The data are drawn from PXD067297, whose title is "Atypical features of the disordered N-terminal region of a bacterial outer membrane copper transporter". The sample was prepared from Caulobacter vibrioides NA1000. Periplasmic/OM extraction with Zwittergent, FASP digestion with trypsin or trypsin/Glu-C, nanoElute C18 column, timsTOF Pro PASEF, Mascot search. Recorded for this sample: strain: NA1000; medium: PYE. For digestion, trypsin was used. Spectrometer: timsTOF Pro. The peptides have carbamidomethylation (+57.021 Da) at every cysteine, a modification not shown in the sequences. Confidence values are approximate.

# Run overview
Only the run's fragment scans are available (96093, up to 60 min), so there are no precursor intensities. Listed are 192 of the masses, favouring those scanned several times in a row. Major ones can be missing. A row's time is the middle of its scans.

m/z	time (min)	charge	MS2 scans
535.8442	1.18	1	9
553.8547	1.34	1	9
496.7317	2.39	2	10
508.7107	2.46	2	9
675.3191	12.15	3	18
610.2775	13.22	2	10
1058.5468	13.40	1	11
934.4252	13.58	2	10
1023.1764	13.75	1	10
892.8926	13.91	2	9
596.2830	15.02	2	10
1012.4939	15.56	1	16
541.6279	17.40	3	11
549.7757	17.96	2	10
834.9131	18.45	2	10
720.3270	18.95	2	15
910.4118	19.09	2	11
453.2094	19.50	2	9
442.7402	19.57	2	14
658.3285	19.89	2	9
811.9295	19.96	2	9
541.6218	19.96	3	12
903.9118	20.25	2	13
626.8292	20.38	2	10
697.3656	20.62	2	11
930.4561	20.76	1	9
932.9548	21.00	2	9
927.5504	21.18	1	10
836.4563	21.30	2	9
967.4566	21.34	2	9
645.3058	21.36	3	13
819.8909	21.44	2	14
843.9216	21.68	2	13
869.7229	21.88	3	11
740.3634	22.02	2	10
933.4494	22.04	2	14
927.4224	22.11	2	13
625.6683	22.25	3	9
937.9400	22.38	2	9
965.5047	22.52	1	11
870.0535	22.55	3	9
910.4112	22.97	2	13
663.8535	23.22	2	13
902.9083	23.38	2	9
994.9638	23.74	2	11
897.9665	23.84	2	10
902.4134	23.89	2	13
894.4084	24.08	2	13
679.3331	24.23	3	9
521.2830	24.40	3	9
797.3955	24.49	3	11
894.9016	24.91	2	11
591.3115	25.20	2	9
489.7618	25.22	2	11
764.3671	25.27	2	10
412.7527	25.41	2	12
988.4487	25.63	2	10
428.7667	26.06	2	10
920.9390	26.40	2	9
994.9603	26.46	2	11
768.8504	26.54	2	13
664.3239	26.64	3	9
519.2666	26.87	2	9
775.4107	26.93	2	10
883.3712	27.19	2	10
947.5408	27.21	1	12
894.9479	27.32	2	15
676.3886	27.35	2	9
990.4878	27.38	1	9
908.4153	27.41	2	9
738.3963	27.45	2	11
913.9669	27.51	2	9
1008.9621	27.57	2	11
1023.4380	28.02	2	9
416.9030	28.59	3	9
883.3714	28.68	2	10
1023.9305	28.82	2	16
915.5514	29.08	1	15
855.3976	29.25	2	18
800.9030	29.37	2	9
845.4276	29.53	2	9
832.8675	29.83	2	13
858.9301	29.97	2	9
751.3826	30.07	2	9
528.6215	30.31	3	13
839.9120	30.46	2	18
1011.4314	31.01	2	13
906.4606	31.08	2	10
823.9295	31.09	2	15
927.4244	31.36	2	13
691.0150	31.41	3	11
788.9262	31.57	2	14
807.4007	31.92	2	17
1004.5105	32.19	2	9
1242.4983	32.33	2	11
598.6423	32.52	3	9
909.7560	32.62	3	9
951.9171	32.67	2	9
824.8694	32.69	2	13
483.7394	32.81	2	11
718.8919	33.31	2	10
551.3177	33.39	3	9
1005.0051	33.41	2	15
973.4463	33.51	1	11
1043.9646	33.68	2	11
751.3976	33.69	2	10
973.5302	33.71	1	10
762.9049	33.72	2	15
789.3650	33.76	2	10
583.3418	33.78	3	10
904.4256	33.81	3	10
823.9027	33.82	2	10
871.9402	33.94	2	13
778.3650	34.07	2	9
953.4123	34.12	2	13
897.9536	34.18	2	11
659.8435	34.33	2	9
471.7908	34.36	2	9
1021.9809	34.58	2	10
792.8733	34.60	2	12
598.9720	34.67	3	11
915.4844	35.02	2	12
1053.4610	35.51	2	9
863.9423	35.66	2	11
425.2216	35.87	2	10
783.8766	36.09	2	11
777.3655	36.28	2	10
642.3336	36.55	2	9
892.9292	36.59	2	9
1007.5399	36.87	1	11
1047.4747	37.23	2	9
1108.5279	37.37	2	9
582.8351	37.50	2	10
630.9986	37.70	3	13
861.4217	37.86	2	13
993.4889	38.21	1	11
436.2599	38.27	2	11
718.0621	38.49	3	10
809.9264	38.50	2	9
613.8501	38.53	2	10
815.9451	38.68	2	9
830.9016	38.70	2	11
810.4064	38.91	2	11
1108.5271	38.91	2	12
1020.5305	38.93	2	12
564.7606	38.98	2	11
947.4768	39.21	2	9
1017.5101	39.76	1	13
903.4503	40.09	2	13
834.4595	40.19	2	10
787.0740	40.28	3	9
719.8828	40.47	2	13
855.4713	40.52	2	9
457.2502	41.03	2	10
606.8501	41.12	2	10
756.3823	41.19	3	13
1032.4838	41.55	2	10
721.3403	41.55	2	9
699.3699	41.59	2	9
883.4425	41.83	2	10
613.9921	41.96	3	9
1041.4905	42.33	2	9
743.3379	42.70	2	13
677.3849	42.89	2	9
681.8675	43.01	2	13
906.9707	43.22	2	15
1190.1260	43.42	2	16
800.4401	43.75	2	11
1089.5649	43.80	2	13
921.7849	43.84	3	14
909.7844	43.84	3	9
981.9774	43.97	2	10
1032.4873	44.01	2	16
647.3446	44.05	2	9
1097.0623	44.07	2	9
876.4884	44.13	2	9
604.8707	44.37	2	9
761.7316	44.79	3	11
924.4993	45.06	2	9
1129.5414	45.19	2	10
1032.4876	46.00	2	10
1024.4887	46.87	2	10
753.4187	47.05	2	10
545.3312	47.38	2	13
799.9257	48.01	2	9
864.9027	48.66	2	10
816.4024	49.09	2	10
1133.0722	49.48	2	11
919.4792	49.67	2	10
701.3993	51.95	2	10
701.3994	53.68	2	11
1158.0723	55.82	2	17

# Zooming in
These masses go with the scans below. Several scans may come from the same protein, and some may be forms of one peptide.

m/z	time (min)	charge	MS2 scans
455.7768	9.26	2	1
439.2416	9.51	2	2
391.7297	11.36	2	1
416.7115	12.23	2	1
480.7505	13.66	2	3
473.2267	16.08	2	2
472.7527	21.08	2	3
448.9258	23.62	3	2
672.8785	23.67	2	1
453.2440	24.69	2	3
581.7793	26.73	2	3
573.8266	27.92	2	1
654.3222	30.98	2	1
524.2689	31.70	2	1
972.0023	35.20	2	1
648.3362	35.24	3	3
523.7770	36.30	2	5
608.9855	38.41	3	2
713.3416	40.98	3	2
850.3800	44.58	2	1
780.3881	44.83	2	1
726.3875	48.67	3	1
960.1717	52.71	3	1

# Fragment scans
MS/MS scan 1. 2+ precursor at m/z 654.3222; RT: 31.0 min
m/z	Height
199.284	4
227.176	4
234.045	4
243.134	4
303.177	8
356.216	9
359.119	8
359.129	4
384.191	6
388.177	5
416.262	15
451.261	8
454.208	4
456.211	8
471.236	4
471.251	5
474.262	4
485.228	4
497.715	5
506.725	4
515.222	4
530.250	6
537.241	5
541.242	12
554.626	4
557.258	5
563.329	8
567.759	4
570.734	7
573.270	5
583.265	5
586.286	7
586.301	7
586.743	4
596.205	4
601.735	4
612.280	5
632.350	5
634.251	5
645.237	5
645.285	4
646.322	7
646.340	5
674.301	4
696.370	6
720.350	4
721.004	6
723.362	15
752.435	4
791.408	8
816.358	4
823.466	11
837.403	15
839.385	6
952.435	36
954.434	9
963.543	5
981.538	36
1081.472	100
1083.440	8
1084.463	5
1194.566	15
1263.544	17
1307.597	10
Match: IIEDNCFIGAR
Probability: 99%
From: 2,3,4,5-tetrahydropyridine-2,6-dicarboxylate N-succinyltransferase (dapD, Q9ABE7)
Fragment annotation: 227.176 (b2), 243.134 (int IE), 303.177 (y3), 356.216 (b3), 359.119 (int EDN), 416.262 (y4), 471.251 (b4), 541.242 (y9++), 563.329 (y5), 723.362 (y6), 837.403 (y7), 952.435 (y8), 1081.472 (y9), 1194.566 (y10)

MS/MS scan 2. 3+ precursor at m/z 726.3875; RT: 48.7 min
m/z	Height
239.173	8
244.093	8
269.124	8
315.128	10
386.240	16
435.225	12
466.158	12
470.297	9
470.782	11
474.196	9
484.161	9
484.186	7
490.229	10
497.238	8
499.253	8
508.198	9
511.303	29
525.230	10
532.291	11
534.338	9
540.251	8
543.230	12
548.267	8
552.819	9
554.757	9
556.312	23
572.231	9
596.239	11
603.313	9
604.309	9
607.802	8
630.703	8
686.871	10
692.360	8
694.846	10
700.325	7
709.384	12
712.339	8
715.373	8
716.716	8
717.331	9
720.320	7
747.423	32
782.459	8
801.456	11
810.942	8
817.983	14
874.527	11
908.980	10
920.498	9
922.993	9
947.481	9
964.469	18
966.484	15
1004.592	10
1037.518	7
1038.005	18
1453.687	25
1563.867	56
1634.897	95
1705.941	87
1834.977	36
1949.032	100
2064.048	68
Match: IDNEAAAFELTQHLIGLGHK
Probability: 90%
From: Transcriptional regulator xylR (xylR, A0A0H3CCI6)
Fragment annotation: 244.093 (int NE), 315.128 (int NEA), 511.303 (y5), 525.230 (b5-H2O), 712.339 (b13-NH3++), 874.527 (y8), 908.980 (y17-H2O++), 947.481 (b18++), 1563.867 (y14), 1634.897 (y15), 1705.941 (y16), 1834.977 (y17), 1949.032 (y18), 2064.048 (y19)

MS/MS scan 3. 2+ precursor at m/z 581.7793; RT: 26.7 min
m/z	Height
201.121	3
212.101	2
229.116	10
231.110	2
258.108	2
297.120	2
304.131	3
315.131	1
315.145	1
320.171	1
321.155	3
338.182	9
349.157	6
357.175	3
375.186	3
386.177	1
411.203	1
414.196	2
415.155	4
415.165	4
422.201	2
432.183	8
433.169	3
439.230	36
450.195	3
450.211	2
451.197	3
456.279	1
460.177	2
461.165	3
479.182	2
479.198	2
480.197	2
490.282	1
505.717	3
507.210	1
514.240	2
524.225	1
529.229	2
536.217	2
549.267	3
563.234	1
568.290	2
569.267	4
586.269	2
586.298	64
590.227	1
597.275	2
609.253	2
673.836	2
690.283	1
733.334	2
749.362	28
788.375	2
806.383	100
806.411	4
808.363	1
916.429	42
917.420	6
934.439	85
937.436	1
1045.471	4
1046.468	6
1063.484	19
Match: VEQGYFTYR
Probability: 99%
From: Transcriptional regulator xylR (xylR, A0A0H3CCI6)
Fragment annotation: 201.121 (a2), 229.116 (b2), 258.108 (int EQ), 297.120 (int EQG-H2O), 315.131 (int EQG), 320.171 (y2-H2O), 321.155 (y2-NH3), 338.182 (y2), 357.175 (b3), 375.186 (y5++), 414.196 (b4), 422.201 (y3-NH3), 439.230 (y3), 568.290 (y4-H2O), 569.267 (y4-NH3), 586.298 (y4), 749.362 (y5), 788.375 (y6-H2O), 806.383 (y6), 916.429 (y7-H2O), 917.420 (y7-NH3), 934.439 (y7), 1045.471 (y8-H2O), 1063.484 (y8)

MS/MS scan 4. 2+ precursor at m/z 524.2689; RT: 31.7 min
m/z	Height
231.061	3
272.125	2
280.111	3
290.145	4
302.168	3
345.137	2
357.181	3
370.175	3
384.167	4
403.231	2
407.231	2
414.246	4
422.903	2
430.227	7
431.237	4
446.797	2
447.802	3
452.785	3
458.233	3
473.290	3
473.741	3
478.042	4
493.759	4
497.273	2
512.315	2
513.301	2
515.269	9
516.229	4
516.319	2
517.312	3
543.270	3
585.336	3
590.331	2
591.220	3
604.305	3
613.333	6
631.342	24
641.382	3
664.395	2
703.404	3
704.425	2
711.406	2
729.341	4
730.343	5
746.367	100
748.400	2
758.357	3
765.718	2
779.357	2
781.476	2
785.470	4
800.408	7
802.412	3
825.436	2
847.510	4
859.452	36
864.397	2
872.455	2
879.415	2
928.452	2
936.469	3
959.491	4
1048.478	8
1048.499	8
Match: TSIN[+0.9840]DLLRD
Probability: 99%
From: 2,3,4,5-tetrahydropyridine-2,6-dicarboxylate N-succinyltransferase (dapD, Q9ABE7)
Fragment annotation: 231.061 (int N[+0.9840]D), 290.145 (y2), 302.168 (b3), 403.231 (y3), 430.227 (y7++), 473.741 (y8++), 515.269 (parent-H2O++), 516.319 (y4), 613.333 (y5-H2O), 631.342 (y5), 729.341 (y6-NH3), 746.367 (y6), 859.452 (y7)

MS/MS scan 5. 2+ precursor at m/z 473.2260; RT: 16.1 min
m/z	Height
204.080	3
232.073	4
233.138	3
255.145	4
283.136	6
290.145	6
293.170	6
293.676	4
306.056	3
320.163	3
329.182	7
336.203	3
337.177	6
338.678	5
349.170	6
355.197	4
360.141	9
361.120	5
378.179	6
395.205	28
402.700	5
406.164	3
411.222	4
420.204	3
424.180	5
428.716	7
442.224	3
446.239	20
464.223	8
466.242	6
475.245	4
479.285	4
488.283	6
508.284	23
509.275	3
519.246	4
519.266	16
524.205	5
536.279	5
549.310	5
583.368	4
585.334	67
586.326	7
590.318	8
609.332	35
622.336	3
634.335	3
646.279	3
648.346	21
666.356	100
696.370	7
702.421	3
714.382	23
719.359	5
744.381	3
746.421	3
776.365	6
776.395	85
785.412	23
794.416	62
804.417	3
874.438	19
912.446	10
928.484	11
Match: CAEPELAR
Probability: 98%
From: Transcriptional regulator xylR (xylR, A0A0H3CCI6)
Fragment annotation: 204.080 (a2), 232.073 (b2), 293.170 (y5++), 361.120 (b3), 464.223 (parent-H2O++), 488.283 (y4), 585.334 (y5), 696.370 (y6-H2O), 714.382 (y6), 785.412 (y7)

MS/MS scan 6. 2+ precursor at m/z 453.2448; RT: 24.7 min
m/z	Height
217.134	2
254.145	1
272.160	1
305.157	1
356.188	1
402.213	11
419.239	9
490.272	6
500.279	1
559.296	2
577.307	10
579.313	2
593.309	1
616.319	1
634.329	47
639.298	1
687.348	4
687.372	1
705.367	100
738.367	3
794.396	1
Match: SLAGSAPFR
Probability: 99%
From: Transcriptional regulator xylR (xylR, A0A0H3CCI6)
Fragment annotation: 272.160 (b3), 305.157 (y2-NH3), 402.213 (y3-NH3), 419.239 (y3), 490.272 (y4), 559.296 (y5-H2O), 577.307 (y5), 616.319 (y6-H2O), 634.329 (y6), 705.367 (y7)

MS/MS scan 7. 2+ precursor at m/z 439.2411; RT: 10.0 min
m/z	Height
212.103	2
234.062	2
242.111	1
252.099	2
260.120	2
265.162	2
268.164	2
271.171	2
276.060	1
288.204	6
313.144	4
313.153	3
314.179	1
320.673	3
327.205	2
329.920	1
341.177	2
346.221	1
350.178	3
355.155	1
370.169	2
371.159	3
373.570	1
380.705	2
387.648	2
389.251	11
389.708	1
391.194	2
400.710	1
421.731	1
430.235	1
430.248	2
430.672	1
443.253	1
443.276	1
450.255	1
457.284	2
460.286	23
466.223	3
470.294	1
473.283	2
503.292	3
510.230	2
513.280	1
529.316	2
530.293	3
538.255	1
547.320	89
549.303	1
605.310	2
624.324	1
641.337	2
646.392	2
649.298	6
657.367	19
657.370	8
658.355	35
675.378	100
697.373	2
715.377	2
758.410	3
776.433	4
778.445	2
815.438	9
Match: TTQSATIR
Probability: 99%
From: Transcriptional regulator xylR (xylR, A0A0H3CCI6)
Fragment annotation: 265.162 (y5-H2O++), 288.204 (y2), 313.153 (b3-H2O), 389.251 (y3), 430.235 (parent-H2O++), 460.286 (y4), 529.316 (y5-H2O), 530.293 (y5-NH3), 547.320 (y5), 657.367 (y6-H2O), 658.355 (y6-NH3), 675.378 (y6), 758.410 (y7-H2O), 776.433 (y7)

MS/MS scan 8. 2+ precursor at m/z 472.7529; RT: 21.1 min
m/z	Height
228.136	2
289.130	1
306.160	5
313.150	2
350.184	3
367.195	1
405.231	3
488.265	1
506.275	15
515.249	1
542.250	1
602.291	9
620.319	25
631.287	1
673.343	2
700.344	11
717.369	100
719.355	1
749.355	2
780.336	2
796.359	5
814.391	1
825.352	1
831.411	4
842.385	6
Match: LNPNTVMR
Probability: 99%
From: 2,3,4,5-tetrahydropyridine-2,6-dicarboxylate N-succinyltransferase (dapD, Q9ABE7)
Fragment annotation: 228.136 (b2), 289.130 (y2-NH3), 306.160 (y2), 313.150 (int PNT), 350.184 (y6-H2O++), 405.231 (y3), 488.265 (y4-H2O), 506.275 (y4), 620.319 (y5), 700.344 (y6-NH3), 717.369 (y6), 814.391 (y7-NH3), 831.411 (y7)

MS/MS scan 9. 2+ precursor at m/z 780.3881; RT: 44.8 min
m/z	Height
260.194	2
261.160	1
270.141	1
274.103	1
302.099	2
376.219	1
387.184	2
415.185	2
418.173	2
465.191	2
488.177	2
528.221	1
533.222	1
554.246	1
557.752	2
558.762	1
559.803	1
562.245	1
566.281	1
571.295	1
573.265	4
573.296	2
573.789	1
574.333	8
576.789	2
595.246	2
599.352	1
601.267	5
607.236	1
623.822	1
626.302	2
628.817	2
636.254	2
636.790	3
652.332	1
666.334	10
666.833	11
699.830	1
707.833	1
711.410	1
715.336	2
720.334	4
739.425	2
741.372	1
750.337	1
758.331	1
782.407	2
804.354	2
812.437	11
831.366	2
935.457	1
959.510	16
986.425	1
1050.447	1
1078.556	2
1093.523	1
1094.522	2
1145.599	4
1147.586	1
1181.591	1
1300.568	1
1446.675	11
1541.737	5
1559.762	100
Match: IDGEWFTHQWLK
Probability: 99%
From: 2,3,4,5-tetrahydropyridine-2,6-dicarboxylate N-succinyltransferase (dapD, Q9ABE7)
Fragment annotation: 260.194 (y2), 302.099 (int DGE), 387.184 (a4), 415.185 (b4), 488.177 (int DGEW), 557.752 (b9++), 573.265 (a5), 573.296 (y8++), 574.333 (y4), 601.267 (b5), 628.817 (y9-H2O++), 666.334 (y10++), 666.833 (y10++ isotope), 715.336 (y11-NH3++), 812.437 (y6), 831.366 (b7-H2O), 959.510 (y7), 986.425 (b8), 1145.599 (y8), 1300.568 (b10), 1446.675 (y11), 1559.762 (parent)

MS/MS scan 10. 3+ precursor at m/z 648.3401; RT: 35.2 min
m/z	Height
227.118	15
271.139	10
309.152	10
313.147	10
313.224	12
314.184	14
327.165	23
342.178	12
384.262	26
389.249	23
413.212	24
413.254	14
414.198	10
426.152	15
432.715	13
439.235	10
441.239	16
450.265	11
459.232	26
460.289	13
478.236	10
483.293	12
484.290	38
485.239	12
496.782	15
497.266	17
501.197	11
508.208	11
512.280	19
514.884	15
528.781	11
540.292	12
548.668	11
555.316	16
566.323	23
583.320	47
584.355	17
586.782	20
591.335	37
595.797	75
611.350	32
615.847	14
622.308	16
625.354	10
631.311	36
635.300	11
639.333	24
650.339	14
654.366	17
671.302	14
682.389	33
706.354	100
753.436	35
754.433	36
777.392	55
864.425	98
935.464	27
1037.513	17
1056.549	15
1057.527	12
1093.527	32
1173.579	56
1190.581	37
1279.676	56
Match: AAGAAAVAVAPGTASADMATIR
Probability: 99%
From: Transcriptional regulator xylR (xylR, A0A0H3CCI6)
Fragment annotation: 271.139 (b4), 314.184 (a5), 327.165 (int APGT), 342.178 (b5), 389.249 (y3), 413.212 (b6), 414.198 (int PGTAS), 432.715 (y8++), 459.232 (y9-H2O++), 460.289 (y4), 484.290 (a7), 485.239 (int PGTASA), 512.280 (b7), 583.320 (b8), 586.782 (y12-H2O++), 591.335 (y5), 595.797 (y12++), 622.308 (y13-H2O++), 631.311 (y13++), 682.389 (b9), 706.354 (y6), 753.436 (b10), 777.392 (y7), 864.425 (y8), 935.464 (y9), 1093.527 (y11), 1173.579 (y12-NH3), 1190.581 (y12)

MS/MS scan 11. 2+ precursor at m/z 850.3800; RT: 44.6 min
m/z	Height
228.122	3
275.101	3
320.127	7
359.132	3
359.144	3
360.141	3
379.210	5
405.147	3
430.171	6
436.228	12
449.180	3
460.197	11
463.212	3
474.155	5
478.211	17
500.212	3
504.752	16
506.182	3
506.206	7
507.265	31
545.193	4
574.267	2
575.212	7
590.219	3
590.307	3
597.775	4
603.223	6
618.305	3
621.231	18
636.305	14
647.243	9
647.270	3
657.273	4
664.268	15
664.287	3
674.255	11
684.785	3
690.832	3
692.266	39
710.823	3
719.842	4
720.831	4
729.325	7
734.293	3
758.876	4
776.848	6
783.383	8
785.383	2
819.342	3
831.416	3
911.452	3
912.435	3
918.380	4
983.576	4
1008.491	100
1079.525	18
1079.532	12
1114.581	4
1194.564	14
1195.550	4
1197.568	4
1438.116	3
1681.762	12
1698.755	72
Match: FDGWDAPQFEAGGFR
Probability: 99%
From: 2,3,4,5-tetrahydropyridine-2,6-dicarboxylate N-succinyltransferase (dapD, Q9ABE7)
Fragment annotation: 320.127 (b3), 379.210 (y3), 430.171 (int GWDA), 436.228 (y4), 478.211 (a4), 504.752 (y9++), 506.206 (b4), 507.265 (y5), 597.775 (y11++), 603.223 (b5-H2O), 618.305 (y6-H2O), 621.231 (b5), 636.305 (y6), 674.255 (b6-H2O), 690.832 (y12++), 692.266 (b6), 710.823 (y13-NH3++), 776.848 (y14++), 783.383 (y7), 911.452 (y8), 1008.491 (y9), 1079.525 (y10), 1194.564 (y11)

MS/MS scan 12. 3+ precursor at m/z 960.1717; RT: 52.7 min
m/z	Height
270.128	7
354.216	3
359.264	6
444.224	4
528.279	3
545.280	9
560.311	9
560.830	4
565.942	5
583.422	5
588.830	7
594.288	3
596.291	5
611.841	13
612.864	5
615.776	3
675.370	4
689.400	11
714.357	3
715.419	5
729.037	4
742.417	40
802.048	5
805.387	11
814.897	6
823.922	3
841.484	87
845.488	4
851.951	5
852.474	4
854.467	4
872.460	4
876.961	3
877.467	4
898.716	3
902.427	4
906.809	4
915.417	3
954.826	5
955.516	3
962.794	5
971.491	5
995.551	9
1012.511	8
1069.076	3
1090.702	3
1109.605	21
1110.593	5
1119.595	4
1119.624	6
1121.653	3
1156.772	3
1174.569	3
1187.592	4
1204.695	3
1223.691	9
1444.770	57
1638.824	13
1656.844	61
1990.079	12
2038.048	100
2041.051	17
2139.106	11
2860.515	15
Match: VPPYSVVVPGNLPDPNGGPGLYCAVIVK
Probability: 90%
From: 2,3,4,5-tetrahydropyridine-2,6-dicarboxylate N-succinyltransferase (dapD, Q9ABE7)
Fragment annotation: 359.264 (y3), 560.311 (y10++), 588.830 (y11++), 594.288 (int PGNLPD), 689.400 (y6), 742.417 (b7), 841.484 (b8), 852.474 (y7), 876.961 (y17-NH3++), 877.467 (y17-NH3++ isotope), 995.551 (b10), 1069.076 (y21++), 1109.605 (b11), 1119.624 (y10), 1204.695 (b12-H2O), 1444.770 (y14), 1638.824 (y16-H2O), 1656.844 (y16), 2038.048 (y20)

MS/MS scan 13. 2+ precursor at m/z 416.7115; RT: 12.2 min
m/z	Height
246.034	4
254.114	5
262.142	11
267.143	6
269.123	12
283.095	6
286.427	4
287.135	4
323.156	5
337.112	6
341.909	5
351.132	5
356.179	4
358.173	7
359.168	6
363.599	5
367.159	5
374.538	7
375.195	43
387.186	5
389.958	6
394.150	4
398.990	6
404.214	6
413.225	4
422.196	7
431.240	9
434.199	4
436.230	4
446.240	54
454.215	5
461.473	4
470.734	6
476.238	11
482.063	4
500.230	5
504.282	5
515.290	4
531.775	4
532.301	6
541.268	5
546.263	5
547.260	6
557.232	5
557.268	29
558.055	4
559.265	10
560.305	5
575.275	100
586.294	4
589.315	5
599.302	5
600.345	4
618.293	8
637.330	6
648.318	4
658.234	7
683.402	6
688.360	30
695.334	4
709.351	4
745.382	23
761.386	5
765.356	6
Match: SGLEAAER
Probability: 99%
From: Transcriptional regulator xylR (xylR, A0A0H3CCI6)
Fragment annotation: 287.135 (y2-NH3), 358.173 (y3-NH3), 375.195 (y3), 387.186 (b4), 446.240 (y4), 557.268 (y5-H2O), 575.275 (y5), 688.360 (y6), 745.382 (y7)

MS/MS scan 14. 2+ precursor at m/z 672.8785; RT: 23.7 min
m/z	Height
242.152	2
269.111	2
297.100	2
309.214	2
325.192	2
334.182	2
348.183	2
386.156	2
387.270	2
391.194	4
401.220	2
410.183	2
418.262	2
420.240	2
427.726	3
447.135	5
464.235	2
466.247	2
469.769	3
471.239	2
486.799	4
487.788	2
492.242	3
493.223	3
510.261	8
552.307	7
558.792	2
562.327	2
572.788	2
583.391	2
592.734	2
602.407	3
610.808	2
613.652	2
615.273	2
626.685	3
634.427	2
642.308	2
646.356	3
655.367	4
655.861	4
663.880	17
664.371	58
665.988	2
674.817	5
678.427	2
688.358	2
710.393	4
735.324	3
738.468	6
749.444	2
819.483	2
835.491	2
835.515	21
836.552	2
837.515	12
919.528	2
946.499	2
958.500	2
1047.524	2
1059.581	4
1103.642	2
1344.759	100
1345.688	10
Match: QLMHPHTLIVR
Probability: 98%
From: Transcriptional regulator xylR (xylR, A0A0H3CCI6)
Fragment annotation: 242.152 (b2), 387.270 (y3), 418.262 (y7++), 471.239 (b8-NH3++), 486.799 (y8++), 492.242 (b4-H2O), 493.223 (b4-NH3), 552.307 (y9++), 583.391 (y5-H2O), 663.880 (parent-H2O++), 664.371 (parent-NH3++), 738.468 (y6), 835.515 (y7), 958.500 (b8), 1344.759 (parent)

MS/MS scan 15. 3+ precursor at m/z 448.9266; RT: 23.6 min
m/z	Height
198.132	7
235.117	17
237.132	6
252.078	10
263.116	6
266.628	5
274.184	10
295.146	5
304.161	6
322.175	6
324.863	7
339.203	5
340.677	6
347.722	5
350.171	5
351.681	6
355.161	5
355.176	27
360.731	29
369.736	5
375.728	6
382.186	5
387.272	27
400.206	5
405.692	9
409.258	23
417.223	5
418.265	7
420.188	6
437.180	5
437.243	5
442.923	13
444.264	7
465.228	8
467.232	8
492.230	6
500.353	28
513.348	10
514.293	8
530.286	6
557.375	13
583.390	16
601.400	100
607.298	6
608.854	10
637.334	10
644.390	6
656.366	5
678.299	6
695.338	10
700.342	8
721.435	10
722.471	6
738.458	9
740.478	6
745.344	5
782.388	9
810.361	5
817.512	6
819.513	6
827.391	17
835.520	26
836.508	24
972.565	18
The same neutral mass as scan 14, in a different charge state and at about the same time. The peaks in common include scan 14's y3, y6, y7 and y7++.
Match: QLMHPHTLIVR
Probability: 99%
From: Transcriptional regulator xylR (xylR, A0A0H3CCI6)
Fragment annotation: 235.117 (int HP), 274.184 (y2), 295.146 (b5-H2O++), 324.863 (y8+++), 355.176 (b3-H2O), 360.731 (y6-H2O++), 369.736 (y6++), 382.186 (int LMH), 387.272 (y3), 409.258 (y7-H2O++), 418.265 (y7++), 442.923 (parent-H2O+++), 492.230 (b4-H2O), 500.353 (y4), 583.390 (y5-H2O), 601.400 (y5), 607.298 (b5), 608.854 (y10++), 721.435 (y6-NH3), 738.458 (y6), 817.512 (y7-H2O), 827.391 (b7-H2O), 835.520 (y7), 972.565 (y8)

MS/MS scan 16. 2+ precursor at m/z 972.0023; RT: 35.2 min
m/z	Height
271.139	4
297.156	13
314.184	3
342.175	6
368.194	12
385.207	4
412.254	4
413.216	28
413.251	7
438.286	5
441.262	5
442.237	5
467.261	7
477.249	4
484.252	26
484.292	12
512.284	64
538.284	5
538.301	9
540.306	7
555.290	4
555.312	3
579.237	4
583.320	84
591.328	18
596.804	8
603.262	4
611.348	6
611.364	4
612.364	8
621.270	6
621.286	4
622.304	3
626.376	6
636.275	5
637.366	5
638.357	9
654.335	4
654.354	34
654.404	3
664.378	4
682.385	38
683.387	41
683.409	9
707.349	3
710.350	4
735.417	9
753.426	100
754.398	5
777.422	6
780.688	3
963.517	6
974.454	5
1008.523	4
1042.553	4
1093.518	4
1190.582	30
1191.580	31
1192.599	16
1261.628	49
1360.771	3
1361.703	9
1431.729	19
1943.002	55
The same neutral mass as scan 10, at another charge and at about the same time. Shared peaks include scan 10's b6, b7, b8, b9, b10, y5, y11 and y12.
Match: AAGAAAVAVAPGTASADMATIR
Probability: 90%
From: Transcriptional regulator xylR (xylR, A0A0H3CCI6)
Fragment annotation: 271.139 (b4), 314.184 (a5), 342.175 (b5), 413.216 (b6), 512.284 (b7), 583.320 (b8), 591.328 (y5), 622.304 (y13-H2O++), 664.378 (b9-H2O), 682.385 (b9), 707.349 (y15-H2O++), 735.417 (b10-H2O), 753.426 (b10), 1093.518 (y11), 1190.582 (y12), 1191.580 (y12 isotope), 1261.628 (y13), 1431.729 (y15), 1943.002 (parent)

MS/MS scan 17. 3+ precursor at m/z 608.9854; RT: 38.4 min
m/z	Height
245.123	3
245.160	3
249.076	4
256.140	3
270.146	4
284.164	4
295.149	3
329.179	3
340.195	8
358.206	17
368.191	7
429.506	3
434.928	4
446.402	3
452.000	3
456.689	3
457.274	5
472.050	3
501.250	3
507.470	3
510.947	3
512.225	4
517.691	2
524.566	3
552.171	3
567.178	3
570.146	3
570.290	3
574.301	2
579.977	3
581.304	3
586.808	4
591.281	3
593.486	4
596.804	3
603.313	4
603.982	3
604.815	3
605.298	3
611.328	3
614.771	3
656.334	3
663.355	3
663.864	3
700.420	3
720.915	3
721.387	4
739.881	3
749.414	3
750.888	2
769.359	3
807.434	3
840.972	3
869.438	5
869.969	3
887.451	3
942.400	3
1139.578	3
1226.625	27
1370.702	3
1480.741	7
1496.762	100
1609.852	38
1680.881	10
Match: SGALGGGVGPWWDKVPNK
Probability: 90%
From: 2,3,4,5-tetrahydropyridine-2,6-dicarboxylate N-succinyltransferase (dapD, Q9ABE7)
Fragment annotation: 329.179 (b4), 340.195 (y3-H2O), 358.206 (y3), 368.191 (b5-H2O), 457.274 (y4), 581.304 (b8-H2O), 603.313 (parent-NH3+++), 604.815 (y10-H2O++), 605.298 (y10-NH3++), 656.334 (b9), 663.355 (y11++), 739.881 (y14-H2O++), 869.438 (y7-NH3), 1226.625 (y10), 1496.762 (y14), 1609.852 (y15), 1680.881 (y16)

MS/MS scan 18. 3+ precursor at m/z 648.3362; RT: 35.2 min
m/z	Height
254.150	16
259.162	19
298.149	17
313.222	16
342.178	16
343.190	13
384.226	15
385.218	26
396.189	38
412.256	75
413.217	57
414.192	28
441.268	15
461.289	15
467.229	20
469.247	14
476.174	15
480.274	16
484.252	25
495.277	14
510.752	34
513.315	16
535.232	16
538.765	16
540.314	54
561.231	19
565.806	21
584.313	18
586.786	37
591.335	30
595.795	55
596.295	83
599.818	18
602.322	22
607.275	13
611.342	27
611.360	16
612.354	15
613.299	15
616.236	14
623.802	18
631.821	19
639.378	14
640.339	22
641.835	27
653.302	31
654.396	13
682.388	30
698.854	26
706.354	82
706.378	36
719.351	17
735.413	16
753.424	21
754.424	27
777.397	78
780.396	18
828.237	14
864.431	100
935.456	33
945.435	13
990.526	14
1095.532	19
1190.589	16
The same neutral mass as scan 16, in a different charge state and at about the same time. Recurring here: scan 16's b5, b6, b9, b10, y5 and y12.
Match: AAGAAAVAVAPGTASADMATIR
Probability: 90%
From: Transcriptional regulator xylR (xylR, A0A0H3CCI6)
Fragment annotation: 342.178 (b5), 385.218 (a6), 413.217 (b6), 538.765 (y11-NH3++), 586.786 (y12-H2O++), 591.335 (y5), 595.795 (y12++), 654.396 (a9), 682.388 (b9), 706.354 (y6), 735.413 (b10-H2O), 753.424 (b10), 777.397 (y7), 864.431 (y8), 935.456 (y9), 990.526 (b13-H2O), 1190.589 (y12)

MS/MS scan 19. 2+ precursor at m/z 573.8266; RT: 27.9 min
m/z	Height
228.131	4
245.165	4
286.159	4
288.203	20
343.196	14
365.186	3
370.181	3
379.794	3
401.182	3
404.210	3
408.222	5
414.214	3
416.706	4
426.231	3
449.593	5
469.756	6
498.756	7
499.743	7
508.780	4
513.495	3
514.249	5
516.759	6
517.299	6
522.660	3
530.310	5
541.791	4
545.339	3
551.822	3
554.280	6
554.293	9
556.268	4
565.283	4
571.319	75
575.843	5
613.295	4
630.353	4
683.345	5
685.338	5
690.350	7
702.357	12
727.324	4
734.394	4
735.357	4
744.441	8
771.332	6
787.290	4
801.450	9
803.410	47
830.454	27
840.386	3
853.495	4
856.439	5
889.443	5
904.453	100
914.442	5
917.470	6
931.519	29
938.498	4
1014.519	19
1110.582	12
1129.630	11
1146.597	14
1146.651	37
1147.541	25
Match: SKTSINDLLR
Probability: 90%
From: 2,3,4,5-tetrahydropyridine-2,6-dicarboxylate N-succinyltransferase (dapD, Q9ABE7)
Fragment annotation: 288.203 (y2), 404.210 (b4), 517.299 (b5), 530.310 (y9++), 630.353 (y5), 931.519 (y8), 1146.651 (parent)
Likely interfering peptide: IQTTMPADLR, 2+, precursor 573.30. Ions: 343.196 (b3), 571.319 (y5), 702.357 (y6), 803.410 (y7), 904.453 (y8)

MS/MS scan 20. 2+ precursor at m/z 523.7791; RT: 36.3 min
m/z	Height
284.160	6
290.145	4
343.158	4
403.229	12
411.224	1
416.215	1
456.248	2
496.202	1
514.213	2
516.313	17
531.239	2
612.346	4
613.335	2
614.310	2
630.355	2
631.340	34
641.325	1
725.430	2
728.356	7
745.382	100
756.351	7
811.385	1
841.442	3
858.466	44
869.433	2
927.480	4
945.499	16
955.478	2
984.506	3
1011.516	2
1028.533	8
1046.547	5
Relative to scan 4, the neutral mass is about 0.98 Da lighter. Recurring here: that scan's y2, y3, y4 and y5. Shifted by that mass: that scan's y6 to 745.382, y7 to 858.466.
Match: TSINDLLRD
Probability: 99%
From: 2,3,4,5-tetrahydropyridine-2,6-dicarboxylate N-succinyltransferase (dapD, Q9ABE7)
Fragment annotation: 284.160 (b3-H2O), 290.145 (y2), 343.158 (int IND), 403.229 (y3), 416.215 (b4), 514.213 (b5-NH3), 516.313 (y4), 531.239 (b5), 613.335 (y5-H2O), 614.310 (y5-NH3), 631.340 (y5), 728.356 (y6-NH3), 745.382 (y6), 841.442 (y7-NH3), 858.466 (y7), 927.480 (y8-H2O), 945.499 (y8), 1046.547 (parent)

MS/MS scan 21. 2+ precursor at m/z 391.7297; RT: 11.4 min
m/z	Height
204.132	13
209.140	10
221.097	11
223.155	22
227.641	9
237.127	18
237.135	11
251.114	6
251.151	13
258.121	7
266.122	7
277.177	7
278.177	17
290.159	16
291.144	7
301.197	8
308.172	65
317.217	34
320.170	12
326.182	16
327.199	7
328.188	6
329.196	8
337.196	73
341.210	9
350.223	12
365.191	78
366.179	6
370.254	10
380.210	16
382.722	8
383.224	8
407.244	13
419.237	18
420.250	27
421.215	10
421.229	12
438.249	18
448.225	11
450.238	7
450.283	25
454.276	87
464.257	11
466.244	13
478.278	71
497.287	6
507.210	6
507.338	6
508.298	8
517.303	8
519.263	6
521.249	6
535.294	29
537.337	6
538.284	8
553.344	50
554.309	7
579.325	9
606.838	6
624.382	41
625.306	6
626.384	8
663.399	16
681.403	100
Match: TGAVHIGK
Probability: 99%
From: 2,3,4,5-tetrahydropyridine-2,6-dicarboxylate N-succinyltransferase (dapD, Q9ABE7)
Fragment annotation: 204.132 (y2), 227.641 (y4++), 277.177 (y5++), 308.172 (int AVH), 317.217 (y3), 341.210 (y7++), 365.191 (int GAVH), 382.722 (parent-H2O++), 448.225 (b5-H2O), 454.276 (y4), 466.244 (b5), 553.344 (y5), 579.325 (b6), 624.382 (y6), 681.403 (y7)

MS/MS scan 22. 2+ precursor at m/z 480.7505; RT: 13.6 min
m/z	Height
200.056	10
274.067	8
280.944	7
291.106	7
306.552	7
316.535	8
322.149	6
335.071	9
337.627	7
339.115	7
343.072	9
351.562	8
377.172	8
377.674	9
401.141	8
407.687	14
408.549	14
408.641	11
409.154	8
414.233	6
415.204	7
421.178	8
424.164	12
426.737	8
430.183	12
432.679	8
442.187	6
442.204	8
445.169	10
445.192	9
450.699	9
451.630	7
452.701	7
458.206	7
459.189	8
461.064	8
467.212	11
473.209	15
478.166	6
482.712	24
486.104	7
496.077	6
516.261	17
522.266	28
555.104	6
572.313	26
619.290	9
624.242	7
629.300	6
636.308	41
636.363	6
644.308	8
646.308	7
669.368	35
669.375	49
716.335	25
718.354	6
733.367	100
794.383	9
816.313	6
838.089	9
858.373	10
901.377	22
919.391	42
Relative to scan 8, the neutral mass is about 16.00 Da heavier. Shifted by that mass: that scan's y2 to 322.149, y4 to 522.266, y5 to 636.308, y6 to 733.367.
Match: LNPNTVM[+15.9949]R
Probability: 99%
From: 2,3,4,5-tetrahydropyridine-2,6-dicarboxylate N-succinyltransferase (dapD, Q9ABE7)
Fragment annotation: 322.149 (y2), 415.204 (y7-H2O++), 522.266 (y4), 572.313 (y5-CH4SO), 619.290 (y5-NH3), 636.308 (y5), 669.368 (y6-CH4SO), 716.335 (y6-NH3), 733.367 (y6)

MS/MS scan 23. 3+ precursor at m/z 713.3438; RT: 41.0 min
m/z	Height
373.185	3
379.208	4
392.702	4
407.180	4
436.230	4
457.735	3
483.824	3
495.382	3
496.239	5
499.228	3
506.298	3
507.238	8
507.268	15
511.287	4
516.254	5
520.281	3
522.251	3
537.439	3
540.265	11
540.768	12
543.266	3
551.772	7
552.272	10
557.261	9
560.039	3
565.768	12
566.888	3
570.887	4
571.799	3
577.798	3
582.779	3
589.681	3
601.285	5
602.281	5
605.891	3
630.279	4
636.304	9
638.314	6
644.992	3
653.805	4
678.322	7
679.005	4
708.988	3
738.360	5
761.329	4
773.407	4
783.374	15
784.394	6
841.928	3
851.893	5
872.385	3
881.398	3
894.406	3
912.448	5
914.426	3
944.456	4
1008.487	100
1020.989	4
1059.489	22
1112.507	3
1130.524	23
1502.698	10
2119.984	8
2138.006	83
Relative to scan 11, the neutral mass is about 438.26 Da heavier. Recurring here: scan 11's y3, y4, y5, y6, y7 and y9. Moved by the same mass: that scan's b4 to 944.456 (b8 here), b5 to 1059.489 (b9 here), b6 to 1130.524 (b10 here).
Match: VPNKFDGWDAPQFEAGGFR
Probability: 99%
From: 2,3,4,5-tetrahydropyridine-2,6-dicarboxylate N-succinyltransferase (dapD, Q9ABE7)
Fragment annotation: 373.185 (int PQF), 379.208 (y3), 436.230 (y4), 496.239 (y9-NH3++), 507.268 (y5), 540.265 (y10++), 540.768 (y10++ isotope), 565.768 (b10++), 636.304 (y6), 678.322 (b12++), 783.374 (y7), 851.893 (b15++), 894.406 (y8-NH3), 914.426 (y16++), 944.456 (b8), 1008.487 (y9), 1059.489 (b9), 1112.507 (b10-H2O), 1130.524 (b10), 1502.698 (b13), 2138.006 (parent)

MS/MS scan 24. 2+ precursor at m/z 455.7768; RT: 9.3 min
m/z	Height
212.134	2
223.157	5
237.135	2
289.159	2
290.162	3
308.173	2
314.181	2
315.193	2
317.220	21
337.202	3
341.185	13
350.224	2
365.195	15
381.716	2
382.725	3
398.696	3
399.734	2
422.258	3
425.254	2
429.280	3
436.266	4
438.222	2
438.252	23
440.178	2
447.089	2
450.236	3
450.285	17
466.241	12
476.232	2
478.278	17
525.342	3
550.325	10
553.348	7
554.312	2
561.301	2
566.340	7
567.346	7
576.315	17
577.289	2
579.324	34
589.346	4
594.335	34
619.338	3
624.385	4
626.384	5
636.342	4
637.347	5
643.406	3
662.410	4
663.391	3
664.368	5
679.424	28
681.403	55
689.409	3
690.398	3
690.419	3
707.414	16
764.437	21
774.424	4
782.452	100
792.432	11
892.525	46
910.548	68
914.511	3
Against scan 21, this peptide measures about 128.09 Da heavier. Recurring here: that scan's y3, y5, y6 and y7. Shifted by that mass: that scan's b5 to 594.335 (b6 here), b6 to 707.414 (b7 here).
Match: KTGAVHIGK
Probability: 99%
From: 2,3,4,5-tetrahydropyridine-2,6-dicarboxylate N-succinyltransferase (dapD, Q9ABE7)
Fragment annotation: 237.135 (int VH), 289.159 (b6-NH3++), 308.173 (int AVH), 317.220 (y3), 341.185 (b4-NH3), 365.195 (int GAVH), 382.725 (b8++), 436.266 (y4-H2O), 553.348 (y5), 566.340 (a6), 576.315 (b6-H2O), 594.335 (b6), 624.385 (y6), 664.368 (y7-NH3), 679.424 (a7), 681.403 (y7), 689.409 (b7-H2O), 690.398 (b7-NH3), 707.414 (b7), 764.437 (b8), 782.452 (y8), 910.548 (parent)

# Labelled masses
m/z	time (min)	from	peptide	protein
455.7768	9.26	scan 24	KTGAVHIGK	dapD
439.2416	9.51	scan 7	TTQSATIR	xylR
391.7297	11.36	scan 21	TGAVHIGK	dapD
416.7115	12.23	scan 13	SGLEAAER	xylR
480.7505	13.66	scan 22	LNPNTVM[+15.9949]R	dapD
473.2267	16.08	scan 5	CAEPELAR	xylR
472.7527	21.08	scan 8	LNPNTVMR	dapD
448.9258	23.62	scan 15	QLMHPHTLIVR	xylR
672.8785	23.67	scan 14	QLMHPHTLIVR	xylR
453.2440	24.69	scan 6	SLAGSAPFR	xylR
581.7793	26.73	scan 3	VEQGYFTYR	xylR
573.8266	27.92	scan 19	SKTSINDLLR	dapD
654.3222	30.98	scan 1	IIEDNCFIGAR	dapD
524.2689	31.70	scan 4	TSIN[+0.9840]DLLRD	dapD
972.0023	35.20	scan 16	AAGAAAVAVAPGTASADMATIR	xylR
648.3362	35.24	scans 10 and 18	AAGAAAVAVAPGTASADMATIR	xylR
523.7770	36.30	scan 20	TSINDLLRD	dapD
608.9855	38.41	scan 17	SGALGGGVGPWWDKVPNK	dapD
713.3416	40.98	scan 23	VPNKFDGWDAPQFEAGGFR	dapD
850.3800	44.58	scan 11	FDGWDAPQFEAGGFR	dapD
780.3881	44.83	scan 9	IDGEWFTHQWLK	dapD
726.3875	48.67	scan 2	IDNEAAAFELTQHLIGLGHK	xylR
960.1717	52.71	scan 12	VPPYSVVVPGNLPDPNGGPGLYCAVIVK	dapD

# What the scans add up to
- Scans 1, 4, 8, 9, 11, 12, 17, 19, 20, 21, 22, 23 and 24: 11 peptides of 2,3,4,5-tetrahydropyridine-2,6-dicarboxylate N-succinyltransferase (dapD, Q9ABE7). These scans cover residues 48-59, 68-108, 181-191, 222-258 and 266-276 of its 276 residues.
- Scans 2, 3, 5, 6, 7, 10, 13, 14, 15, 16 and 18: 8 peptides of Transcriptional regulator xylR (xylR, A0A0H3CCI6). These scans cover residues 12-19, 67-75, 111-118, 150-191, 228-244 and 333-343 of its 351 residues.